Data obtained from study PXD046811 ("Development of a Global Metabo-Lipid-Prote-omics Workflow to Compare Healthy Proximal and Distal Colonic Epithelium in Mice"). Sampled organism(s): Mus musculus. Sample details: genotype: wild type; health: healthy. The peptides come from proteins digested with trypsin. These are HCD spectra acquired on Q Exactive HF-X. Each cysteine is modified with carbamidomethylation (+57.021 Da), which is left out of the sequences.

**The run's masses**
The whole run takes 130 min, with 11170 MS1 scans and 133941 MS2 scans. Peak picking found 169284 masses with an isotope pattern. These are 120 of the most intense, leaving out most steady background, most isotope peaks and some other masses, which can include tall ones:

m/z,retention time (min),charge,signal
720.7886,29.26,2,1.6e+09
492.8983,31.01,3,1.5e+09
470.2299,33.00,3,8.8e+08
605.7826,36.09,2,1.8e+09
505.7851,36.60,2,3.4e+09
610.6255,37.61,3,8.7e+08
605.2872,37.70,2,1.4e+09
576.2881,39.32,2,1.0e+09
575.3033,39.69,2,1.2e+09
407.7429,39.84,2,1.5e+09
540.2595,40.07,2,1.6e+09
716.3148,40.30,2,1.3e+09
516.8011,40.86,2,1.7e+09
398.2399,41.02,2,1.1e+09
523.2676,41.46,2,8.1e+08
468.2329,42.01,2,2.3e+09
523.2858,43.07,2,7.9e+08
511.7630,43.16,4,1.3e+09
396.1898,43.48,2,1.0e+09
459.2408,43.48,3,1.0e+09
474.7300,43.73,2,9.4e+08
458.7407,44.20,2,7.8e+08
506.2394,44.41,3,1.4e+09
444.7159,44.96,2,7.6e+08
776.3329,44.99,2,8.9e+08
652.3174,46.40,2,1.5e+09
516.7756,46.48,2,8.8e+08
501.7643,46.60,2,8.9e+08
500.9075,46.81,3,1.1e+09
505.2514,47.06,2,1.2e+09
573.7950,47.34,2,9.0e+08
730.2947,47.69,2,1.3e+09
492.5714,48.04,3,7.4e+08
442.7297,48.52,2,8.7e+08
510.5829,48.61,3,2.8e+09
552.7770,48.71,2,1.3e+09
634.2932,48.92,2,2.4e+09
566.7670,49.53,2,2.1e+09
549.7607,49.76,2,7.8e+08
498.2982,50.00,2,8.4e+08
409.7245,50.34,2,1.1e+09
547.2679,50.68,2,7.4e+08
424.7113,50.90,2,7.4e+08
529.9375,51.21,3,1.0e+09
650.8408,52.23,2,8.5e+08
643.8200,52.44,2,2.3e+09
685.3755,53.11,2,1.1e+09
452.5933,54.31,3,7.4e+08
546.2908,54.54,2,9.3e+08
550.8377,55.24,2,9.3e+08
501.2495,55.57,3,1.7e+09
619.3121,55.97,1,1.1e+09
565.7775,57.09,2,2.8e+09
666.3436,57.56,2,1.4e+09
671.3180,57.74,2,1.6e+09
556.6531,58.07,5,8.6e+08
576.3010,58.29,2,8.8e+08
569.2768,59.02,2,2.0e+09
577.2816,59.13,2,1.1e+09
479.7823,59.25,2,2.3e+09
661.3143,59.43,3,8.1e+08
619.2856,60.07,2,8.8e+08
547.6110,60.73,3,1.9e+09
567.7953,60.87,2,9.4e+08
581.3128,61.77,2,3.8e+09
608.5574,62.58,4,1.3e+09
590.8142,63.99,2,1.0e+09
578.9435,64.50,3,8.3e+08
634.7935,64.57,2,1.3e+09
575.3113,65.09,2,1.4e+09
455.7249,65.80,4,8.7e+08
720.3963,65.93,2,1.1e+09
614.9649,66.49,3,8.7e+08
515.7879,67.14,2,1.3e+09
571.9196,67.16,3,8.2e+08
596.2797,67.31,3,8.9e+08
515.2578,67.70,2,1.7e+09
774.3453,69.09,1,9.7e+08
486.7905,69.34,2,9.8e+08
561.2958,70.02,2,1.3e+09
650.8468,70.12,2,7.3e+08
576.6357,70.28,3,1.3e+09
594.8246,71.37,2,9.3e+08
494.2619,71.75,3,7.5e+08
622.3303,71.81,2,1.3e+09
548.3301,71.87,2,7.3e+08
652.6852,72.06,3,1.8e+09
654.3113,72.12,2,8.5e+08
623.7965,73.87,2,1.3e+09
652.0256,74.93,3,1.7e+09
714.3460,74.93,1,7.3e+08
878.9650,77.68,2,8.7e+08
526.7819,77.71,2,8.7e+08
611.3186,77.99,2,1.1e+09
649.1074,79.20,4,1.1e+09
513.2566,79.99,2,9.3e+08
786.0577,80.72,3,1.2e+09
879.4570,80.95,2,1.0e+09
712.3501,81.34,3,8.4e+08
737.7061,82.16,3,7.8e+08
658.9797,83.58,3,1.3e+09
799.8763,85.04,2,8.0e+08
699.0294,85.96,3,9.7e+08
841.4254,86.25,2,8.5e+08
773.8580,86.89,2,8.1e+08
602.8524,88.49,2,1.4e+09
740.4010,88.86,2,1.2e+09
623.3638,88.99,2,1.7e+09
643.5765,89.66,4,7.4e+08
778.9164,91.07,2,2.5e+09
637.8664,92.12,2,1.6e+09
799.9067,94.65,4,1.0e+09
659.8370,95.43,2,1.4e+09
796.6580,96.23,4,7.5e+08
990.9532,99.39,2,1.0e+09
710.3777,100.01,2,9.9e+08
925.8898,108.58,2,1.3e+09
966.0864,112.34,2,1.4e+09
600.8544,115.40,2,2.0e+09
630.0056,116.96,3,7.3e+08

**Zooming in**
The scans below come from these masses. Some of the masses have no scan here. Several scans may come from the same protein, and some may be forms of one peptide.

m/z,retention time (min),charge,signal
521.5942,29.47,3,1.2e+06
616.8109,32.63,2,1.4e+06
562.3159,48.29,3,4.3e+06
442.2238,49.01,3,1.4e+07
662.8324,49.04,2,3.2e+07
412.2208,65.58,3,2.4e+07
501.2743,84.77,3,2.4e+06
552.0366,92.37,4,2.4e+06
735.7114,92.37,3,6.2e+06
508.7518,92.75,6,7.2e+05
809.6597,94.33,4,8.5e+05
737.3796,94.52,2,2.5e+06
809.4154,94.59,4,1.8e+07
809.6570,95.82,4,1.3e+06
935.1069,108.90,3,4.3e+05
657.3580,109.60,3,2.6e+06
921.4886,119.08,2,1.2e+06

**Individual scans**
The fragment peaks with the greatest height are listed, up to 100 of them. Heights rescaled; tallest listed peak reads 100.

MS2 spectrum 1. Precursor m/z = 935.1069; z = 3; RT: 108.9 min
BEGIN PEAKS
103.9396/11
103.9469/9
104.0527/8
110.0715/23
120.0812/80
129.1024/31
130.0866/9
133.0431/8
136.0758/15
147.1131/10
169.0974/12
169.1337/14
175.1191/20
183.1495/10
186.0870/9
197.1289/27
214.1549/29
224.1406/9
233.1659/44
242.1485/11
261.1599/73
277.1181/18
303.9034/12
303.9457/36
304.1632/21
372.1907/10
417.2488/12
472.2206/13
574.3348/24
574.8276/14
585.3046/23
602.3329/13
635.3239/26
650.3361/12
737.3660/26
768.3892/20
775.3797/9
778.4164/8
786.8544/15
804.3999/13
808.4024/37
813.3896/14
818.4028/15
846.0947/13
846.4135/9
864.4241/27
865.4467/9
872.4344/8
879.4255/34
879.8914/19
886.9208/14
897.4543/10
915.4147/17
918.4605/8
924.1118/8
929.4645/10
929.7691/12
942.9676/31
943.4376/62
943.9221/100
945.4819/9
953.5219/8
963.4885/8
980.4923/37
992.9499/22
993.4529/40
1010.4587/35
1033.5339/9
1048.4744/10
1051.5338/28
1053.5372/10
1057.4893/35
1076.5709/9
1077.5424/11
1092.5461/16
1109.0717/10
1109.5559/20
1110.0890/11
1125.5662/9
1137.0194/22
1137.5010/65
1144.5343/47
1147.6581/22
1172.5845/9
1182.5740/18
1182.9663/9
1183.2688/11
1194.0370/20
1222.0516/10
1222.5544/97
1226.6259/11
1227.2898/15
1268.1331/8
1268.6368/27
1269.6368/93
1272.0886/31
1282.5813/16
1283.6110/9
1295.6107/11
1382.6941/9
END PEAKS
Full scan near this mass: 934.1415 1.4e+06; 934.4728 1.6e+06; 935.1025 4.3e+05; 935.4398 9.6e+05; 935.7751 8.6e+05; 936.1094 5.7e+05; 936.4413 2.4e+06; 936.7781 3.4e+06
Annotation: 175.1191 -> y1, 304.1632 -> y2, 786.8544 -> y12^2+, 879.8914 -> y13^2+, 915.4147 -> y14^2+, 943.9221 -> y15^2+, 993.4529 -> y16^2+, 1057.4893 -> y17^2+, 1137.5010 -> y18^2+, 1194.0370 -> y19^2+, 1222.5544 -> y20^2+, 1272.0886 -> y21^2+, 261.1599 -> b2, 417.2488 -> b4, 1048.4744 -> y17-H2O^2+, 233.1659 -> a2, 120.0812 -> Imm-F, 133.0431 -> Imm-C(cam)
First choice: IFVGLCQVGAWGCFDEFN[+0.9840]RLEER - very likely, 85%
Protein: Cytoplasmic dynein 1 heavy chain 1 (Dync1h1, Q9JHU4)

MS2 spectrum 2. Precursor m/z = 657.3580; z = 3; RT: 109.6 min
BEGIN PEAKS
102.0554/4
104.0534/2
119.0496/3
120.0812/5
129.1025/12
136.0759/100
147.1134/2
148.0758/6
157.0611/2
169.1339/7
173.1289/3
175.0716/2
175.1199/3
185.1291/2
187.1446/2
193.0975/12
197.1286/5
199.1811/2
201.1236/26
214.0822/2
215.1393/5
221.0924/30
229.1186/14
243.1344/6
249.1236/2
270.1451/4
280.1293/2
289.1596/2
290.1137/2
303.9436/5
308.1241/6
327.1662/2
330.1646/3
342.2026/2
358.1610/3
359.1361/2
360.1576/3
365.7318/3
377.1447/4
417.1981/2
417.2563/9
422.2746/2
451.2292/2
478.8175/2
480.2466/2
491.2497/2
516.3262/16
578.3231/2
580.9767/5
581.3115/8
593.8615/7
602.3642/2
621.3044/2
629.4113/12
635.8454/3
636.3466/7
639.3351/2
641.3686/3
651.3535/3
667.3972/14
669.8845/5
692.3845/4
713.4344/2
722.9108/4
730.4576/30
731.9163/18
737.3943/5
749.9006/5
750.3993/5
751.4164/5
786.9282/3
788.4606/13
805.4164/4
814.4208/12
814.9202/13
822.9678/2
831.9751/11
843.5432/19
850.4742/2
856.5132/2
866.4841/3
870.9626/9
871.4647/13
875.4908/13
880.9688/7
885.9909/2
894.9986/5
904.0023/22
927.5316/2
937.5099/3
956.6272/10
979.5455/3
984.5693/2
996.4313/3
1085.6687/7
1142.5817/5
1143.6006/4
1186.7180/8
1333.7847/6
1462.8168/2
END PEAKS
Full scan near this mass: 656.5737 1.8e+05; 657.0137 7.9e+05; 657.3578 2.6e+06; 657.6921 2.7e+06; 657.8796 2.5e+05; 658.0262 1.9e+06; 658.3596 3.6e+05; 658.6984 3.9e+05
Annotation: 147.1134 -> y1, 417.2563 -> y3, 516.3262 -> y4, 629.4113 -> y5, 730.4576 -> y6, 365.7318 -> y6^2+, 843.5432 -> y7, 422.2746 -> y7^2+, 956.6272 -> y8, 478.8175 -> y8^2+, 1085.6687 -> y9, 1186.7180 -> y10, 593.8615 -> y10^2+, 1333.7847 -> y11, 667.3972 -> y11^2+, 1462.8168 -> y12, 731.9163 -> y12^2+, 788.4606 -> y13^2+, 831.9751 -> y14^2+, 875.4908 -> y15^2+, 904.0023 -> y16^2+, 221.0924 -> b2, 308.1241 -> b3, 129.1025 -> y1-H2O, 713.4344 -> y6-NH3, 722.9108 -> y12-H2O^2+, 822.9678 -> y14-H2O^2+, 866.4841 -> y15-H2O^2+, 894.9986 -> y16-H2O^2+, 290.1137 -> b3-H2O, 377.1447 -> b4-H2O, 996.4313 -> b9-H2O, 193.0975 -> a2, 280.1293 -> a3, 651.3535 -> parent-H2O^3+, 157.0611 -> internal-SS-H2O, 173.1289 -> internal-SL-CO, 175.0716 -> internal-SS, 187.1446 -> internal-LT-CO, 197.1286 -> internal-LT-H2O, 201.1236 -> internal-SL, 215.1393 -> internal-LT, 243.1344 -> internal-LE, 249.1236 -> internal-FT, 330.1646 -> internal-SLE, 417.1981 -> internal-SSLE, 491.2497 -> internal-LEFT, 102.0554 -> Imm-E, 120.0812 -> Imm-F, 136.0759 -> Imm-Y
First choice: YGSSLEFTELLTLVNRK - near certain, 99%
Protein: Caspase-6 (Casp6, O08738)

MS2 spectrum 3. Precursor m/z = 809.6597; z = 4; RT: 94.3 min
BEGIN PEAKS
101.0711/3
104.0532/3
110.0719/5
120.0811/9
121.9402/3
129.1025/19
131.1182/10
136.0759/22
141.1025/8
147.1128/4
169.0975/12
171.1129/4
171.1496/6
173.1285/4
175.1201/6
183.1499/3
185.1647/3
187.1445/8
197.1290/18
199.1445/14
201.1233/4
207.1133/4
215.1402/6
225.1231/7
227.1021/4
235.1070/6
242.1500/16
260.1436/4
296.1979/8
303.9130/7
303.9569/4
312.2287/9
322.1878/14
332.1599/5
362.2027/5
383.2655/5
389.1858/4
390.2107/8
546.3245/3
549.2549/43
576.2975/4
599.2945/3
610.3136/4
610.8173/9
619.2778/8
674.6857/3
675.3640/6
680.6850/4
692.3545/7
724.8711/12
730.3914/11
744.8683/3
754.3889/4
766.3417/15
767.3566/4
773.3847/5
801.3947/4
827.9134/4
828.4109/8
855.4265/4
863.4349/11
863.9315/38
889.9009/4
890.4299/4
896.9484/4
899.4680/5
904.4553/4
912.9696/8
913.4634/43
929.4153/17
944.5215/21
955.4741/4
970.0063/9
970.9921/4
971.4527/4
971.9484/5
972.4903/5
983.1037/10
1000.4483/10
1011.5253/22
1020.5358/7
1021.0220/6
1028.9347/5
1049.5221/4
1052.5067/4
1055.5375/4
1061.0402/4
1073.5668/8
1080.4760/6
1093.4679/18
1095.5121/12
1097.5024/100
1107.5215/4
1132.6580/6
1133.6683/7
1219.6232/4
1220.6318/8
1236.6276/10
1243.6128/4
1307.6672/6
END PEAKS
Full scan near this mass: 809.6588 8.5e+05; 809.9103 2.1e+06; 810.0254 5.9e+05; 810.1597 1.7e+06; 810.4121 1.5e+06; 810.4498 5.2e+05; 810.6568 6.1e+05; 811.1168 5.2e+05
Annotation: 175.1201 -> y1, 390.2107 -> y3, 619.2778 -> y5, 766.3417 -> y6, 929.4153 -> y7, 1000.4483 -> y8, 1097.5024 -> y9, 549.2549 -> y9^2+, 260.1436 -> b2, 389.1858 -> b3, 773.3847 -> b7, 1049.5221 -> b9, 1243.6128 -> b11, 828.4109 -> b15^2+, 863.9315 -> b16^2+, 576.2975 -> b16^3+, 913.4634 -> b17^2+, 970.0063 -> b18^2+, 1020.5358 -> b19^2+, 680.6850 -> b19^3+, 1080.4760 -> y9-NH3, 890.4299 -> y16-NH3^2+, 855.4265 -> b16-NH3^2+, 904.4553 -> b17-H2O^2+, 1011.5253 -> b19-H2O^2+, 1061.0402 -> b20-H2O^2+, 141.1025 -> internal-PA-CO, 169.0975 -> internal-PA, 171.1129 -> internal-LG, 173.1285 -> internal-VT-CO, 187.1445 -> internal-IT-CO, 197.1290 -> internal-PV, 201.1233 -> internal-VT, 207.1133 -> internal-AY-CO, 215.1402 -> internal-IT, 235.1070 -> internal-AY, 332.1599 -> internal-PAY, 101.0711 -> Imm-Q, 104.0532 -> Imm-M, 110.0719 -> Imm-H, 120.0811 -> Imm-F, 136.0759 -> Imm-Y
First choice: MKEIAEAYLGHPVTN[+0.9840]AVITVPAYFNDSQR - very likely, 90%
Protein: Heat shock 70 kDa protein 1A (Hspa1a, Q61696) (or a close relative)

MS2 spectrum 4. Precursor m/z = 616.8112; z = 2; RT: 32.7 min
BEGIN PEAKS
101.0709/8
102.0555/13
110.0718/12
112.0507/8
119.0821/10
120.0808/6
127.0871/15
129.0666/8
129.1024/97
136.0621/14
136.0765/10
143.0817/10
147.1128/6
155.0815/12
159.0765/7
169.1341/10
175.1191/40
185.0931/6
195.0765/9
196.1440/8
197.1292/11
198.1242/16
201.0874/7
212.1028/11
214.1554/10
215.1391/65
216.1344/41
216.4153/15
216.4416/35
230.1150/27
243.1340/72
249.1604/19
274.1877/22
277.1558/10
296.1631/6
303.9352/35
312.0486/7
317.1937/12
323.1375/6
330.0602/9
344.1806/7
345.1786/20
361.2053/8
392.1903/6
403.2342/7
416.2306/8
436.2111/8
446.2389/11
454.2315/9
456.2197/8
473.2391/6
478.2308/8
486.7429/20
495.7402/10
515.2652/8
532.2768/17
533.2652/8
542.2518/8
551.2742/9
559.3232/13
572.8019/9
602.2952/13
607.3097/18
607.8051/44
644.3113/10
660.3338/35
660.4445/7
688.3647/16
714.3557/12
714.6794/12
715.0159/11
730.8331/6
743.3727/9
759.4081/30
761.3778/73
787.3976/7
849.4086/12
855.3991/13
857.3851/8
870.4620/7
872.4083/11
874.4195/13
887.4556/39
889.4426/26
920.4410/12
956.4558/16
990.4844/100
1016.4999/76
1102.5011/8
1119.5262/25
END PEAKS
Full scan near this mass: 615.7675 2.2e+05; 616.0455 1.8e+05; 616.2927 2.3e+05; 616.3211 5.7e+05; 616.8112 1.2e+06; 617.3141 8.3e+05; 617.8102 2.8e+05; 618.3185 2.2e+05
Annotation: 175.1191 -> y1, 274.1877 -> y2, 403.2342 -> y3, 532.2768 -> y4, 660.3338 -> y5, 761.3778 -> y6, 889.4426 -> y7, 990.4844 -> y8, 495.7402 -> y8^2+, 1119.5262 -> y9, 243.1340 -> b2, 344.1806 -> b3, 743.3727 -> y6-H2O, 872.4083 -> y7-NH3, 436.2111 -> y7-H2O^2+, 486.7429 -> y8-H2O^2+, 1102.5011 -> y9-NH3, 454.2315 -> b4-H2O, 215.1391 -> a2, 607.8051 -> parent-H2O^2+, 101.0709 -> Imm-Q, 102.0555 -> Imm-E
First choice: IETQTQEEVR - near certain, 99%
Protein: Secretogranin-2 (Scg2, Q03517)

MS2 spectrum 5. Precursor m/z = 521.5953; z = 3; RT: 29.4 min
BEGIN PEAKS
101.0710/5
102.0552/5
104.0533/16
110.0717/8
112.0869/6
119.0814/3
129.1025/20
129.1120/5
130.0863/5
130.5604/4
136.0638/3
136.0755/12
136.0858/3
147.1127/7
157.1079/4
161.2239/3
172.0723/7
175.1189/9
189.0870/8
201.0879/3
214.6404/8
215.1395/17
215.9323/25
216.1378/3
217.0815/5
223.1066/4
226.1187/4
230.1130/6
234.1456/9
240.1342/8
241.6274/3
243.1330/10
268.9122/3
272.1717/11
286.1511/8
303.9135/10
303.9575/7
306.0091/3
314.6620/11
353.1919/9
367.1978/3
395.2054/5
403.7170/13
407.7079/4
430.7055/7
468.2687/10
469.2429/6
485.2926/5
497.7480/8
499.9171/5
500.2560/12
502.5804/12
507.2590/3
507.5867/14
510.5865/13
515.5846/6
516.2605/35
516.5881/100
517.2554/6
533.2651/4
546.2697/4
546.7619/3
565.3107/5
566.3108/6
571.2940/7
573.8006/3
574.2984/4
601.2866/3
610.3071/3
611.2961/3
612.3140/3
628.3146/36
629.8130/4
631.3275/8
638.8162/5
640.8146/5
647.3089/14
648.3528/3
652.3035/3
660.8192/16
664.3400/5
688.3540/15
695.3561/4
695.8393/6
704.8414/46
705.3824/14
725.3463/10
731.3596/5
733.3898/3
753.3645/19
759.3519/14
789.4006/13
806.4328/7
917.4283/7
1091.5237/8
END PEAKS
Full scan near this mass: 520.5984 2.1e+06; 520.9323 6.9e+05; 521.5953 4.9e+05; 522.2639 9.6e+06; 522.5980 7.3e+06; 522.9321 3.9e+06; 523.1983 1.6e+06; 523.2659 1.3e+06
Against scan 4, this peptide measures about 330.16 Da heavier. The peaks in common include scan 4's b2. Shifted by that mass, divided by the ion's charge: scan 4's y3 to 733.3898 (y6 here), y6 to 1091.5237 (y9 here), y8^2+ to 660.8192 (y11^2+ here).
Annotation: 147.1127 -> y1, 234.1456 -> y2, 733.3898 -> y6, 367.1978 -> y6^2+, 1091.5237 -> y9, 546.2697 -> y9^2+, 610.3071 -> y10^2+, 660.8192 -> y11^2+, 725.3463 -> y12^2+, 243.1330 -> b2, 129.1025 -> y1-H2O, 130.0863 -> y1-NH3, 216.1378 -> y2-H2O, 601.2866 -> y10-H2O^2+, 652.3035 -> y11-NH3^2+, 215.1395 -> a2, 515.5846 -> parent-H2O^3+, 101.0710 -> Imm-Q, 102.0552 -> Imm-E, 112.0869 -> Imm-R-NH3, 129.1120 -> Imm-R
First choice: IETQTQEEVRDSK - very likely, 90%
Protein: Secretogranin-2 (Scg2, Q03517)

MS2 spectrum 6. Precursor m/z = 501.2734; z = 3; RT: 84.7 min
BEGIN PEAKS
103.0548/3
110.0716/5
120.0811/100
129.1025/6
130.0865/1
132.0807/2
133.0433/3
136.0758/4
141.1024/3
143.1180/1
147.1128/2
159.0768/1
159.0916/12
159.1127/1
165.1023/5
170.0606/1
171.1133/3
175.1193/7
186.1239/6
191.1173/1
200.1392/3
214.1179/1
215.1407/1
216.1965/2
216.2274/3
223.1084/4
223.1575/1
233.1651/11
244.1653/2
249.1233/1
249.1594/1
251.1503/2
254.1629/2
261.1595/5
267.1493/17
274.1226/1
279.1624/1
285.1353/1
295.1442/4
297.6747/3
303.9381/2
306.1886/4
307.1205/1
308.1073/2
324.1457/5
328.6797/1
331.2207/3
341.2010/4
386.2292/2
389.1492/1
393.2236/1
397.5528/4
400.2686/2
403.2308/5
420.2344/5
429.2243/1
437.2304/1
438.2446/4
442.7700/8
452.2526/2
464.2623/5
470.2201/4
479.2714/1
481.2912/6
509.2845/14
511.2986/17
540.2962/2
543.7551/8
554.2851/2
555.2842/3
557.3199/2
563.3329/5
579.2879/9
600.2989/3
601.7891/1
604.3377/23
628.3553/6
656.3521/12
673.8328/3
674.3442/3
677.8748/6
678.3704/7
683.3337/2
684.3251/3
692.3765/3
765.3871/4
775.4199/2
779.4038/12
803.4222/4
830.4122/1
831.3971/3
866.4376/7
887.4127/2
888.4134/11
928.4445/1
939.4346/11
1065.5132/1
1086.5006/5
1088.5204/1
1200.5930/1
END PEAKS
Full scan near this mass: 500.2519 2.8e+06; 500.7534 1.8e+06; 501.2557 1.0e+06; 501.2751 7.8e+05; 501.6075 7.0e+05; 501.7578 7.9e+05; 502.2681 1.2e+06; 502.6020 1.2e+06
Annotation: 175.1193 -> y1, 331.2207 -> y2, 557.3199 -> y4, 279.1624 -> y4^2+, 386.2292 -> y6^2+, 442.7700 -> y7^2+, 511.2986 -> y8^2+, 341.2010 -> y8^3+, 604.3377 -> y9^2+, 403.2308 -> y9^3+, 677.8748 -> y10^2+, 452.2526 -> y10^3+, 295.1442 -> b2, 540.2962 -> y4-NH3, 267.1493 -> a2, 215.1407 -> internal-LT, 223.1575 -> internal-HL-CO, 251.1503 -> internal-HL, 324.1457 -> internal-WH, 437.2304 -> internal-WHL, 110.0716 -> Imm-H, 120.0811 -> Imm-F, 159.0916 -> Imm-W, 678.3704 -> y10^2+ isotope
First choice: FFWHLTLPERR - near certain, 99%
Protein: Caspase-6 (Casp6, O08738)
Likely interfering peptide: RPPSAFFLFCSEYRPK/4 at m/z 501.25, with 147.1128 -> y1, 244.1653 -> y2, 254.1629 -> b2, 400.2686 -> y3, 438.2446 -> b4, 509.2845 -> b5, 563.3329 -> y4, 656.3521 -> b6, 692.3765 -> y5, 779.4038 -> y6, 803.4222 -> b7, 939.4346 -> y7, 1086.5006 -> y8

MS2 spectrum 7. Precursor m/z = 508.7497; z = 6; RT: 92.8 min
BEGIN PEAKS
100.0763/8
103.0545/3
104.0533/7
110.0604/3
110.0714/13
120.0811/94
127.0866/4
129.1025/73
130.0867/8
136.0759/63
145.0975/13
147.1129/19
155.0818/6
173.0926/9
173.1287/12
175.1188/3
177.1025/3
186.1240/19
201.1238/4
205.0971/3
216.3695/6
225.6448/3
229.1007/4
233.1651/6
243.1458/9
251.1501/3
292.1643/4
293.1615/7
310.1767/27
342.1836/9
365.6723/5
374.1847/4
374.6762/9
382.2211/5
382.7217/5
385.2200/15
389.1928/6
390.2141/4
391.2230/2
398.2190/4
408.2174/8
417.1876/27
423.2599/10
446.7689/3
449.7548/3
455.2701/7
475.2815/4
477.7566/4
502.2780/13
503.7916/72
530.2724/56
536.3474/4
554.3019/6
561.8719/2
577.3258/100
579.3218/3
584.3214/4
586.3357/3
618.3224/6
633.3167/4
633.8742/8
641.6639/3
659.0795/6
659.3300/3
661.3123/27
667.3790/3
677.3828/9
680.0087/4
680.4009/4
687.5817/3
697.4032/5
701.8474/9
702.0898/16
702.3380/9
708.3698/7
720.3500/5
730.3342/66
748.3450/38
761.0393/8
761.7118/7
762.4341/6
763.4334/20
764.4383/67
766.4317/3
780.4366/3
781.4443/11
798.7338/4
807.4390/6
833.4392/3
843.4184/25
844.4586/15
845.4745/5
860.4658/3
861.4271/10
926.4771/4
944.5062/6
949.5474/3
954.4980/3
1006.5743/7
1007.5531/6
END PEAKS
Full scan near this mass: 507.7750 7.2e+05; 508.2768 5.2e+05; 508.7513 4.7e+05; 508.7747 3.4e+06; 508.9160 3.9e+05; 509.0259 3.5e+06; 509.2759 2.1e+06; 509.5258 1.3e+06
Annotation: 175.1188 -> y1, 225.6448 -> y3^2+, 579.3218 -> y4, 708.3698 -> y5, 807.4390 -> y6, 954.4980 -> y7, 477.7566 -> y7^2+, 554.3019 -> y13^3+, 641.6639 -> y15^3+, 680.0087 -> y16^3+, 761.0393 -> y19^3+, 798.7338 -> y20^3+, 173.0926 -> b2, 155.0818 -> b2-H2O, 145.0975 -> a2, 110.0714 -> Imm-H, 120.0811 -> Imm-F
First choice: ATAGDTHLGGEDFDNRLVSHFVEEFKR - very likely, 90%
Protein: Heat shock 70 kDa protein 1A (Hspa1a, Q61696) (or a close relative)
Likely interfering peptide: EPAHLMSLFGGKPMIIYK/4 at m/z 508.78, with 147.1129 -> y1, 310.1767 -> y2, 423.2599 -> y3, 536.3474 -> y4, 764.4383 -> y6, 949.5474 -> y8, 1006.5743 -> y9

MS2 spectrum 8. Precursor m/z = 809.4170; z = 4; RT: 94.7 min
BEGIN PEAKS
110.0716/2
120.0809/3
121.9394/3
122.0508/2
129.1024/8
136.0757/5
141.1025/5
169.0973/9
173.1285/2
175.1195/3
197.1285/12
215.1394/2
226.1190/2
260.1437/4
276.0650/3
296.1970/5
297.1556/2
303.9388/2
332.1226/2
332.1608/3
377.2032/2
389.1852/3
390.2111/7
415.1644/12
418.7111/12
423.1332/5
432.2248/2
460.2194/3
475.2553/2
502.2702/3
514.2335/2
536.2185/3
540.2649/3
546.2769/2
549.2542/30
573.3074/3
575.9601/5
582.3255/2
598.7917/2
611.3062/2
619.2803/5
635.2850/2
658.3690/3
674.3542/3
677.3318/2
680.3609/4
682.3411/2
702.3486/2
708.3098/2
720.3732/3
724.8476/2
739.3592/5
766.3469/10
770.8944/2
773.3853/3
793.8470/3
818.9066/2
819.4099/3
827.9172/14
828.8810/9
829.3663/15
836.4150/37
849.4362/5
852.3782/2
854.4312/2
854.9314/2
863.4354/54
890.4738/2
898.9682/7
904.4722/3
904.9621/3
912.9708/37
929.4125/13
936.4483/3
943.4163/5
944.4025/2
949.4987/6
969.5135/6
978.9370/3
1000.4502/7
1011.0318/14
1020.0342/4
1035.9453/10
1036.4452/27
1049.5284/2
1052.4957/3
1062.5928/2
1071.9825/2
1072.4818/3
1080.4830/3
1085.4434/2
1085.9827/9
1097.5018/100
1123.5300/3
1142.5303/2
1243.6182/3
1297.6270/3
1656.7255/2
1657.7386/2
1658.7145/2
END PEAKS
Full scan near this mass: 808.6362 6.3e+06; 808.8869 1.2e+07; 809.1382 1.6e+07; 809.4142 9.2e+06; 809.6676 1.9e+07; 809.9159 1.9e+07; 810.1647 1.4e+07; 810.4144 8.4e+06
Against scan 3, the neutral mass is about 0.97 Da lighter. Recurring here: scan 3's y1, y3, y5, y6, y7, y8, y9 and y9^2+. Moved by the same mass, divided by the ion's charge: that scan's b15^2+ to 827.9172, b16^2+ to 863.4354, b16^3+ to 575.9601, b17^2+ to 912.9708, b18^2+ to 969.5135.
Annotation: 175.1195 -> y1, 390.2111 -> y3, 619.2803 -> y5, 766.3469 -> y6, 929.4125 -> y7, 1000.4502 -> y8, 1097.5018 -> y9, 549.2542 -> y9^2+, 598.7917 -> y10^2+, 1297.6270 -> y11, 949.4987 -> y26^3+, 260.1437 -> b2, 389.1852 -> b3, 502.2702 -> b4, 573.3074 -> b5, 702.3486 -> b6, 773.3853 -> b7, 936.4483 -> b8, 1049.5284 -> b9, 1243.6182 -> b11, 720.3732 -> b13^2+, 770.8944 -> b14^2+, 827.9172 -> b15^2+, 863.4354 -> b16^2+, 575.9601 -> b16^3+, 912.9708 -> b17^2+, 969.5135 -> b18^2+, 1020.0342 -> b19^2+, 680.3609 -> b19^3+, 1080.4830 -> y9-NH3, 460.2194 -> b8-NH3^2+, 818.9066 -> b15-H2O^2+, 819.4099 -> b15-NH3^2+, 854.4312 -> b16-H2O^2+, 854.9314 -> b16-NH3^2+, 1011.0318 -> b19-H2O^2+, 674.3542 -> a6, 141.1025 -> internal-PA-CO, 169.0973 -> internal-PA, 197.1285 -> internal-PV, 215.1394 -> internal-IT, 332.1608 -> internal-PAY, 582.3255 -> internal-PVTNAV, 110.0716 -> Imm-H, 120.0809 -> Imm-F, 136.0757 -> Imm-Y
First choice: MKEIAEAYLGHPVTNAVITVPAYFNDSQR - very likely, 90%
Protein: Heat shock 70 kDa protein 1A (Hspa1a, Q61696) (or a close relative)
Likely interfering peptide: DCFIVYQGHHGDVGAPMADVILPGAAYTEK/4 at m/z 808.64, with 276.0650 -> b2, 377.2032 -> y3, 423.1332 -> b3, 536.2185 -> b4, 540.2649 -> y4, 611.3062 -> y5, 635.2850 -> b5, 682.3411 -> y6, 739.3592 -> y7, 836.4150 -> y8, 1656.7255 -> b15

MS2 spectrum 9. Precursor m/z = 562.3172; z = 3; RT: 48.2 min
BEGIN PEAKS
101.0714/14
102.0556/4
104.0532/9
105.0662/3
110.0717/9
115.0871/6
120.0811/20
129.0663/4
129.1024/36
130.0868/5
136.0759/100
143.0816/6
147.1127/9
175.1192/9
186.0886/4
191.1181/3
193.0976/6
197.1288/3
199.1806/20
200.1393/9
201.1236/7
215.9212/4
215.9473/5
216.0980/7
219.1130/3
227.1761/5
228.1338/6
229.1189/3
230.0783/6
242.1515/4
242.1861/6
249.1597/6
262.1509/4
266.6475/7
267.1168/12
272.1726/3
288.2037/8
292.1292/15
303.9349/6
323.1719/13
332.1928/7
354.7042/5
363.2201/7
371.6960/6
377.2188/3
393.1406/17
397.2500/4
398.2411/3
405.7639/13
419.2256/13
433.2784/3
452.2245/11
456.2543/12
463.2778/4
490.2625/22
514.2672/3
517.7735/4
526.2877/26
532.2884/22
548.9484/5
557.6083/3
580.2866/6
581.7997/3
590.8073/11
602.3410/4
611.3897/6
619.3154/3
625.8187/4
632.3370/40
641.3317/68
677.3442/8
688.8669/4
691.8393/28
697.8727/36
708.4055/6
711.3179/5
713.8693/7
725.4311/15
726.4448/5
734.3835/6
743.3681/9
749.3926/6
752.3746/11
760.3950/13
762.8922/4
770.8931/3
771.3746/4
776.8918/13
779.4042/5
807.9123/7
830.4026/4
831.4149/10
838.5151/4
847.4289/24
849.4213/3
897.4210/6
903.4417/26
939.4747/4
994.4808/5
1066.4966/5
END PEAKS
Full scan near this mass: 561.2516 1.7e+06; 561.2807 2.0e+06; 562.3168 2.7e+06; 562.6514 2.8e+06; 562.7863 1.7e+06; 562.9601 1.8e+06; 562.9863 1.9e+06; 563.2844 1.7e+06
Annotation: 147.1127 -> y1, 332.1928 -> y4, 419.2256 -> y5, 490.2625 -> y6, 632.3370 -> y8, 760.3950 -> y9, 847.4289 -> y10, 242.1861 -> b2, 611.3897 -> b5, 725.4311 -> b6, 363.2201 -> b6^2+, 838.5151 -> b7, 463.2778 -> b8^2+, 129.1024 -> y1-H2O, 130.0868 -> y1-NH3, 200.1393 -> y2-H2O, 201.1236 -> y2-NH3, 743.3681 -> y9-NH3, 371.6960 -> y9-H2O^2+, 830.4026 -> y10-NH3, 713.8693 -> y15-NH3^2+, 708.4055 -> b6-NH3, 354.7042 -> b6-NH3^2+, 186.0886 -> internal-GGA, 216.0980 -> internal-ASG, 101.0714 -> Imm-Q
First choice: IKQLQNISQAAASGGAK - near certain, 99%
Protein: Cytoplasmic dynein 1 heavy chain 1 (Dync1h1, Q9JHU4)

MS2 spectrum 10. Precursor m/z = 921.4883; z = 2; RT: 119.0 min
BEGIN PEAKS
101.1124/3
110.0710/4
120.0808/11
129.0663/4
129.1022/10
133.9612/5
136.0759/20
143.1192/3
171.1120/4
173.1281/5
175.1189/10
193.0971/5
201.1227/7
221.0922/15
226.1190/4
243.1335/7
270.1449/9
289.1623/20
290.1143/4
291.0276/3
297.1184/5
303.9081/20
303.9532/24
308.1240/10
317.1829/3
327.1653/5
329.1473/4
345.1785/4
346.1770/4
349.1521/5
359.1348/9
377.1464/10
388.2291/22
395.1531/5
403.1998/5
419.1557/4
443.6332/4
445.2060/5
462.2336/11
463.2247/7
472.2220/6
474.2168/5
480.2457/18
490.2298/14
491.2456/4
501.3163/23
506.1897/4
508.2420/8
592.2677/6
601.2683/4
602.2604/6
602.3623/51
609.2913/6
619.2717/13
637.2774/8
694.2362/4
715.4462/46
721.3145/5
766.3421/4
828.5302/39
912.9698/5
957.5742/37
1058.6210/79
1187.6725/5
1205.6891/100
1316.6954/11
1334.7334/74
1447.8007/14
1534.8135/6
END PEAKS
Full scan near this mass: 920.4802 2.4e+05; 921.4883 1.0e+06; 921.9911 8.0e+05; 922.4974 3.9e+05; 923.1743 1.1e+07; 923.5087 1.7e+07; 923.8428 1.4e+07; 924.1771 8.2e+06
Relative to scan 2, the neutral mass is about 128.09 Da lighter. Shared peaks include scan 2's b2 and b3. Moved by the same mass: scan 2's y3 to 289.1623 (y2 here), y4 to 388.2291 (y3 here), y5 to 501.3163 (y4 here), y6 to 602.3623 (y5 here), y7 to 715.4462 (y6 here).
Annotation: 175.1189 -> y1, 289.1623 -> y2, 388.2291 -> y3, 501.3163 -> y4, 602.3623 -> y5, 715.4462 -> y6, 828.5302 -> y7, 957.5742 -> y8, 1058.6210 -> y9, 1205.6891 -> y10, 1334.7334 -> y11, 221.0922 -> b2, 308.1240 -> b3, 395.1531 -> b4, 508.2420 -> b5, 637.2774 -> b6, 1187.6725 -> y10-H2O, 290.1143 -> b3-H2O, 377.1464 -> b4-H2O, 490.2298 -> b5-H2O, 619.2717 -> b6-H2O, 766.3421 -> b7-H2O, 193.0971 -> a2, 480.2457 -> a5, 609.2913 -> a6, 912.9698 -> parent-NH3^2+, 173.1281 -> internal-SL-CO, 201.1227 -> internal-SL, 243.1335 -> internal-LE, 345.1785 -> internal-GSSL, 120.0808 -> Imm-F, 136.0759 -> Imm-Y
First choice: YGSSLEFTELLTLVNR - near certain, 99%
Protein: Caspase-6 (Casp6, O08738)

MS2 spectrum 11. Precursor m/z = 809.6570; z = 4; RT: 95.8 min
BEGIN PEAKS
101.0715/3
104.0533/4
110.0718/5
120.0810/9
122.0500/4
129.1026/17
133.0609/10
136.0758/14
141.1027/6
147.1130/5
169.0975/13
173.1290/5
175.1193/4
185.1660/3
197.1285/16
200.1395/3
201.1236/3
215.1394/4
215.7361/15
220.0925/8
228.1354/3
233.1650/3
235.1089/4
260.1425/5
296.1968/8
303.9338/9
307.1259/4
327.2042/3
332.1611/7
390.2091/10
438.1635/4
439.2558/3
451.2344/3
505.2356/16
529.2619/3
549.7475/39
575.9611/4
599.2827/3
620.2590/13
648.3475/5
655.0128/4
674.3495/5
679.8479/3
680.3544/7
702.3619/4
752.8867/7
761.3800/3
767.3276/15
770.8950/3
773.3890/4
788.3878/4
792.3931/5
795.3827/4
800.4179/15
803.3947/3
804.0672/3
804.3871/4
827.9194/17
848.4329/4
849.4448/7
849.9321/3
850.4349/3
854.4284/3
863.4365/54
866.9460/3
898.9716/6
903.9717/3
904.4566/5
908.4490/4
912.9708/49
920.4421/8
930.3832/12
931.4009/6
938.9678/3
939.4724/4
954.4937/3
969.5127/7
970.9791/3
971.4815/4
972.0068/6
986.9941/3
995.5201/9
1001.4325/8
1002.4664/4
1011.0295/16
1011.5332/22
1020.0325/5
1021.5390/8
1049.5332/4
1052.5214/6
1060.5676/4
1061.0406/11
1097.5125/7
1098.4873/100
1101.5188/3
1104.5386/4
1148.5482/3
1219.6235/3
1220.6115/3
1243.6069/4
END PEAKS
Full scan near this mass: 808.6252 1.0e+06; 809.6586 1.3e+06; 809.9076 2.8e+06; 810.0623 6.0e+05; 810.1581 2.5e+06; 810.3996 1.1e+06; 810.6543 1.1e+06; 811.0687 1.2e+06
The same precursor as scan 3. A modification may sit on another residue here, which would move the fragments between the two sites. Shared peaks include that scan's b2, b7, b9, b11, y1 and y3.
Annotation: 175.1193 -> y1, 390.2091 -> y3, 505.2356 -> y4, 620.2590 -> y5, 767.3276 -> y6, 930.3832 -> y7, 1001.4325 -> y8, 1098.4873 -> y9, 549.7475 -> y9^2+, 599.2827 -> y10^2+, 848.4329 -> y15^2+, 260.1425 -> b2, 702.3619 -> b6, 773.3890 -> b7, 1049.5332 -> b9, 1243.6069 -> b11, 770.8950 -> b14^2+, 827.9194 -> b15^2+, 863.4365 -> b16^2+, 575.9611 -> b16^3+, 912.9708 -> b17^2+, 969.5127 -> b18^2+, 1020.0325 -> b19^2+, 680.3544 -> b19^3+, 939.4724 -> y17-H2O^2+, 854.4284 -> b16-H2O^2+, 903.9717 -> b17-H2O^2+, 904.4566 -> b17-NH3^2+, 1011.0295 -> b19-H2O^2+, 1011.5332 -> b19-NH3^2+, 1060.5676 -> b20-H2O^2+, 1061.0406 -> b20-NH3^2+, 1021.5390 -> a9, 141.1027 -> internal-PA-CO, 169.0975 -> internal-PA, 173.1290 -> internal-VT-CO, 197.1285 -> internal-PV, 201.1236 -> internal-VT, 215.1394 -> internal-IT, 235.1089 -> internal-AY, 332.1611 -> internal-PAY, 101.0715 -> Imm-Q, 104.0533 -> Imm-M, 110.0718 -> Imm-H, 120.0810 -> Imm-F, 136.0758 -> Imm-Y
First choice: MKEIAEAYLGHPVTNAVITVPAYFN[+0.9840]DSQR - near certain, 99%
Protein: Heat shock 70 kDa protein 1A (Hspa1a, Q61696) (or a close relative)

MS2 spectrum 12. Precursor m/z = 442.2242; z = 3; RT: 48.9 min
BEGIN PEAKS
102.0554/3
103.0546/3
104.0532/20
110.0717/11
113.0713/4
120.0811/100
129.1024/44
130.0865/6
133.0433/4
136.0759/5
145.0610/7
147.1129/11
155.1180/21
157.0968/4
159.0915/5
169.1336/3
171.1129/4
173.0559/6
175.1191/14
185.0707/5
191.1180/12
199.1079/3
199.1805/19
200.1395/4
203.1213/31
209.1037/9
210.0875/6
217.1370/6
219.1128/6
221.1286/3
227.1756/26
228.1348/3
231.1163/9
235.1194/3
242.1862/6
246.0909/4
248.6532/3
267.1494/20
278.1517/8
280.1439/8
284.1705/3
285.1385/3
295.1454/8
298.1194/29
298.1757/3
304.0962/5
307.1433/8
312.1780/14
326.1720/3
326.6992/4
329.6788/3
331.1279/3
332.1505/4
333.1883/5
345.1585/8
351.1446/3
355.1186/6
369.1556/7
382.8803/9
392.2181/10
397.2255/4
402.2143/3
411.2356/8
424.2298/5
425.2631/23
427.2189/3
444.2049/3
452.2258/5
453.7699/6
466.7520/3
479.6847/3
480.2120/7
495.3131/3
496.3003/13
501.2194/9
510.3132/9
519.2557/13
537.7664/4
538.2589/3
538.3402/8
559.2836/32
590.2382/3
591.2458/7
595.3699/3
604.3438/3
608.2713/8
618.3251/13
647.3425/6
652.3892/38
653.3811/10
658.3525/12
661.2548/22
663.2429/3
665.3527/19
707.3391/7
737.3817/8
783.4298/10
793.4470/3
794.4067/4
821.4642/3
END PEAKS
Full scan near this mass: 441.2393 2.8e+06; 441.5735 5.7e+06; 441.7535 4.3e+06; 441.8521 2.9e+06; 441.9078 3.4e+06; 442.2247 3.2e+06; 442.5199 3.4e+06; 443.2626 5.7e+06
Annotation: 147.1129 -> y1, 278.1517 -> y2, 480.2120 -> y4, 608.2713 -> y5, 707.3391 -> y6, 333.1883 -> b3, 519.2557 -> b5, 618.3251 -> b6, 129.1024 -> y1-H2O, 130.0865 -> y1-NH3, 591.2458 -> y5-NH3, 104.0532 -> Imm-M, 120.0811 -> Imm-F
First choice: KFGDAVVQSDMK - near certain, 99%
Protein: Heat shock 70 kDa protein 1A (Hspa1a, Q61696) (or a close relative)

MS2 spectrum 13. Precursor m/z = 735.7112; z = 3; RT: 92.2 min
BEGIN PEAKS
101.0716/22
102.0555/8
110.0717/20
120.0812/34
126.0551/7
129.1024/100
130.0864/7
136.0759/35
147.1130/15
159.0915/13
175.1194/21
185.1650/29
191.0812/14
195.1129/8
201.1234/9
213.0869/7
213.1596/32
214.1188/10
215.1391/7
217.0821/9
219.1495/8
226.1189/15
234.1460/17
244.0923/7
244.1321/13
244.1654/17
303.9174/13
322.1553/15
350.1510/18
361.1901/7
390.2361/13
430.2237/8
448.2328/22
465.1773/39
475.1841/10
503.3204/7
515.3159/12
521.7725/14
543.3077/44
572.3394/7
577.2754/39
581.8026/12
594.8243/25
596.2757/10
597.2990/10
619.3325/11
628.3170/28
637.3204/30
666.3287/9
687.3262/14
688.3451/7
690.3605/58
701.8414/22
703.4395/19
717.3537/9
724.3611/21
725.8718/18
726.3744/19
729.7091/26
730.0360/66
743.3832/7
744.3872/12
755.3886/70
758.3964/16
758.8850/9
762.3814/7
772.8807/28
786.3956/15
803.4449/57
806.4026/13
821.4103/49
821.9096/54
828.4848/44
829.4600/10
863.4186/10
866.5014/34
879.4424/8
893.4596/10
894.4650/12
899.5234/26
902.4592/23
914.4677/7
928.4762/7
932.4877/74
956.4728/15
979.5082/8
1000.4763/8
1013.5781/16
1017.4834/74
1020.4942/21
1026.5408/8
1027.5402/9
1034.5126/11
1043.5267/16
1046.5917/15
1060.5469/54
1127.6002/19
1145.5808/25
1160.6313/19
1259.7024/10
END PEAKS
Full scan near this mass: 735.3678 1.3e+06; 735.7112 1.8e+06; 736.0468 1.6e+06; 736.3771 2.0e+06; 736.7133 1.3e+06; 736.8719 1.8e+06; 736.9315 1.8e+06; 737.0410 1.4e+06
Annotation: 175.1194 -> y1, 448.2328 -> y3, 577.2754 -> y4, 690.3605 -> y5, 803.4449 -> y6, 932.4877 -> y7, 1060.5469 -> y8, 594.8243 -> y9^2+, 725.8718 -> y11^2+, 430.2237 -> b3, 543.3077 -> b4, 755.3886 -> b6, 902.4592 -> b7, 1017.4834 -> b8, 1145.5808 -> b9, 637.3204 -> b10^2+, 701.8414 -> b11^2+, 879.4424 -> b14^2+, 914.4677 -> y7-H2O, 1043.5267 -> y8-NH3, 521.7725 -> y8-H2O^2+, 717.3537 -> y11-NH3^2+, 628.3170 -> b10-H2O^2+, 515.3159 -> a4, 729.7091 -> parent-H2O^3+, 730.0360 -> parent-NH3^3+, 213.0869 -> internal-PD, 475.1841 -> internal-PDFD, 101.0716 -> Imm-Q, 102.0555 -> Imm-E, 120.0812 -> Imm-F, 726.3744 -> y11^2+ isotope
First choice: RLCLPDFDKQELLECIR - near certain, 99%
Protein: Branched-chain-amino-acid aminotransferase, mitochondrial (Bcat2, O35855)
Likely interfering peptide: VIVNFAPTIQEIK/2 at m/z 736.43, with 147.1130 -> y1, 213.1596 -> b2, 828.4848 -> y7, 899.5234 -> y8, 1046.5917 -> y9, 1160.6313 -> y10, 1259.7024 -> y11

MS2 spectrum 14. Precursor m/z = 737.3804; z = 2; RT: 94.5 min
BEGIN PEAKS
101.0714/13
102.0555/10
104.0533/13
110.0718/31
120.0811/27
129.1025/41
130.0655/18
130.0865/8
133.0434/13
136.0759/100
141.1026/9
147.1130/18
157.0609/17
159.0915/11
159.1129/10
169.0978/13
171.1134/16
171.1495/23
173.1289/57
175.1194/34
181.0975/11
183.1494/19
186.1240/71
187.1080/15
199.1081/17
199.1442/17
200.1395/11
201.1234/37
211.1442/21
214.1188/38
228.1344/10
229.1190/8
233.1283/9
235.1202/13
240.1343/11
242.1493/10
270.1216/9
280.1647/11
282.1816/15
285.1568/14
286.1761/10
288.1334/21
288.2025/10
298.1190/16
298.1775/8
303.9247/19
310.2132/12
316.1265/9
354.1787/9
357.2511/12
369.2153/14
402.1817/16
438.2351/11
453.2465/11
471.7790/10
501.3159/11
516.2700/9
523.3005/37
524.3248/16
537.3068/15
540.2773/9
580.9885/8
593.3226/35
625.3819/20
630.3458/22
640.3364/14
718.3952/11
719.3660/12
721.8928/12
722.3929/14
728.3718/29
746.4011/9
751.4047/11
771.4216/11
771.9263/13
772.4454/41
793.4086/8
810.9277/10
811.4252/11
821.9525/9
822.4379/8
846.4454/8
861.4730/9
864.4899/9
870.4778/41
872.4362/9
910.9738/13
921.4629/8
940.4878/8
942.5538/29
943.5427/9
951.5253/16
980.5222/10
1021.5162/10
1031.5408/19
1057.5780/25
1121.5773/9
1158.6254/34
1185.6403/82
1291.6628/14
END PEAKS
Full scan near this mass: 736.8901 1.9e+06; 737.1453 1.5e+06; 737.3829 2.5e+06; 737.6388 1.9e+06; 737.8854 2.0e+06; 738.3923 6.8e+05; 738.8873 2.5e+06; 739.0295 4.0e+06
Annotation: 175.1194 -> y1, 288.2025 -> y2, 524.3248 -> y4, 625.3819 -> y5, 772.4454 -> y6, 942.5538 -> y8, 471.7790 -> y8^2+, 1057.5780 -> y9, 1158.6254 -> y10, 316.1265 -> b2, 298.1190 -> b2-H2O, 102.0555 -> a1, 288.1334 -> a2, 728.3718 -> parent-H2O^2+, 110.0718 -> Imm-H, 120.0811 -> Imm-F, 159.0915 -> Imm-W
First choice: EWTDGLFTHVLR - near certain, 99%
Protein: Cytoplasmic dynein 1 heavy chain 1 (Dync1h1, Q9JHU4)

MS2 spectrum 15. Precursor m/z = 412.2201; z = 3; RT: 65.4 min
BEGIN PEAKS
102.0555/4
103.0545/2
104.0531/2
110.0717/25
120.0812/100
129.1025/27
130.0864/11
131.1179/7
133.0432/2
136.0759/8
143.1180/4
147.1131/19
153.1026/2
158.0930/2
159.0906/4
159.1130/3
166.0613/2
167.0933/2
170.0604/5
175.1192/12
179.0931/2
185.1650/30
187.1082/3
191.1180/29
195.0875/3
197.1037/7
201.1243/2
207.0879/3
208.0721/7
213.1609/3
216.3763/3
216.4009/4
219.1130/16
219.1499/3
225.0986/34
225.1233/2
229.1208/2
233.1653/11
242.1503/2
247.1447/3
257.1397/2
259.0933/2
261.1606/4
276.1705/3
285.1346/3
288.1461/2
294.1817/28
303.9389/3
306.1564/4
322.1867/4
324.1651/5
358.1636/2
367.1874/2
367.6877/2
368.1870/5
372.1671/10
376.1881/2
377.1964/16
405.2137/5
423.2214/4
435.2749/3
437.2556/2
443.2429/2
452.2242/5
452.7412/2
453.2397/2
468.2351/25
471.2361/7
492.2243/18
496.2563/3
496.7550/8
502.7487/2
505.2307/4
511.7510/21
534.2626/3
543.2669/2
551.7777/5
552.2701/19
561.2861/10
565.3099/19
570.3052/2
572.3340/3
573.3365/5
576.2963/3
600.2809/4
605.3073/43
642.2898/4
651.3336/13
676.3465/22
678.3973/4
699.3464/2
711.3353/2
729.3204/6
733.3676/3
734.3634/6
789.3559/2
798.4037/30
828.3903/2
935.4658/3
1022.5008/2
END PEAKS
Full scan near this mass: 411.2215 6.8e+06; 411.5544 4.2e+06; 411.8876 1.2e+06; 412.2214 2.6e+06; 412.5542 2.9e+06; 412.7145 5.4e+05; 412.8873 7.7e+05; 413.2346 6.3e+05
Annotation: 147.1131 -> y1, 294.1817 -> y2, 423.2214 -> y3, 552.2701 -> y4, 651.3336 -> y5, 798.4037 -> y6, 935.4658 -> y7, 468.2351 -> y7^2+, 1022.5008 -> y8, 511.7510 -> y8^2+, 561.2861 -> y9^2+, 213.1609 -> b2, 437.2556 -> b4, 471.2361 -> b8^2+, 129.1025 -> y1-H2O, 130.0864 -> y1-NH3, 276.1705 -> y2-H2O, 405.2137 -> y3-H2O, 534.2626 -> y4-H2O, 502.7487 -> y8-H2O^2+, 185.1650 -> a2, 159.1130 -> internal-VS-CO, 187.1082 -> internal-VS, 197.1037 -> internal-SH-CO, 201.1243 -> internal-VE-CO, 207.0879 -> internal-SH-H2O, 219.1499 -> internal-FV-CO, 225.0986 -> internal-SH, 229.1208 -> internal-VE, 247.1447 -> internal-FV, 257.1397 -> internal-HF-CO, 259.0933 -> internal-EE, 285.1346 -> internal-HF, 306.1564 -> internal-VSH-H2O, 324.1651 -> internal-VSH, 358.1636 -> internal-VEE, 372.1671 -> internal-SHF, 376.1881 -> internal-FVE, 505.2307 -> internal-FVEE, 102.0555 -> Imm-E, 110.0717 -> Imm-H, 120.0812 -> Imm-F
First choice: LVSHFVEEFK - near certain, 99%
Protein: Heat shock 70 kDa protein 1A (Hspa1a, Q61696) (or a close relative)
Likely interfering peptide: FALDMAR/2 at m/z 412.21, with 175.1192 -> y1, 219.1130 -> b2, 377.1964 -> y3, 492.2243 -> y4, 605.3073 -> y5, 676.3465 -> y6

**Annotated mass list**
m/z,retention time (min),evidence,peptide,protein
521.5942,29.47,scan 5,IETQTQEEVRDSK,Scg2
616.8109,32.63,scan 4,IETQTQEEVR,Scg2
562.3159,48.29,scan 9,IKQLQNISQAAASGGAK,Dync1h1
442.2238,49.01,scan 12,KFGDAVVQSDMK,Hspa1a (or a close relative)
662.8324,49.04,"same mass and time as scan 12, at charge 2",KFGDAVVQSDMK,Hspa1a (or a close relative)
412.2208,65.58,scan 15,LVSHFVEEFK,Hspa1a (or a close relative)
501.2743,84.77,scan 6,FFWHLTLPERR,Casp6
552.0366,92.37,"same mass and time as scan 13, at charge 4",RLCLPDFDKQELLECIR,Bcat2
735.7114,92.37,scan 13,RLCLPDFDKQELLECIR,Bcat2
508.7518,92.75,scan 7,ATAGDTHLGGEDFDNRLVSHFVEEFKR,Hspa1a (or a close relative)
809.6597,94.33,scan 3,MKEIAEAYLGHPVTN[+0.9840]AVITVPAYFNDSQR,Hspa1a (or a close relative)
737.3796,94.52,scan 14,EWTDGLFTHVLR,Dync1h1
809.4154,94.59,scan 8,MKEIAEAYLGHPVTNAVITVPAYFNDSQR,Hspa1a (or a close relative)
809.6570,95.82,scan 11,MKEIAEAYLGHPVTNAVITVPAYFN[+0.9840]DSQR,Hspa1a (or a close relative)
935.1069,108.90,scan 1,IFVGLCQVGAWGCFDEFN[+0.9840]RLEER,Dync1h1
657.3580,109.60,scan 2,YGSSLEFTELLTLVNRK,Casp6
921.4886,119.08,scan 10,YGSSLEFTELLTLVNR,Casp6

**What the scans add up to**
- Scans 1, 9 and 14: 3 peptides of Cytoplasmic dynein 1 heavy chain 1 (Dync1h1, Q9JHU4). These scans cover residues 1942-1964, 2272-2283 and 4484-4500 of its 4644 residues.
- Scans 2, 6 and 10: 3 peptides of Caspase-6 (Casp6, O08738). These scans cover residues 38-48 and 221-237 of its 276 residues.
- Scans 3, 7, 8, 11, 12 and 15: 4 peptides of Heat shock 70 kDa protein 1A (Hspa1a, Q61696). These scans cover residues 77-88, 127-155 and 221-247 of its 641 residues. Each could also come from a close relative.
- Scans 4 and 5: 2 peptides of Secretogranin-2 (Scg2, Q03517). These scans cover residues 259-271 of its 617 residues.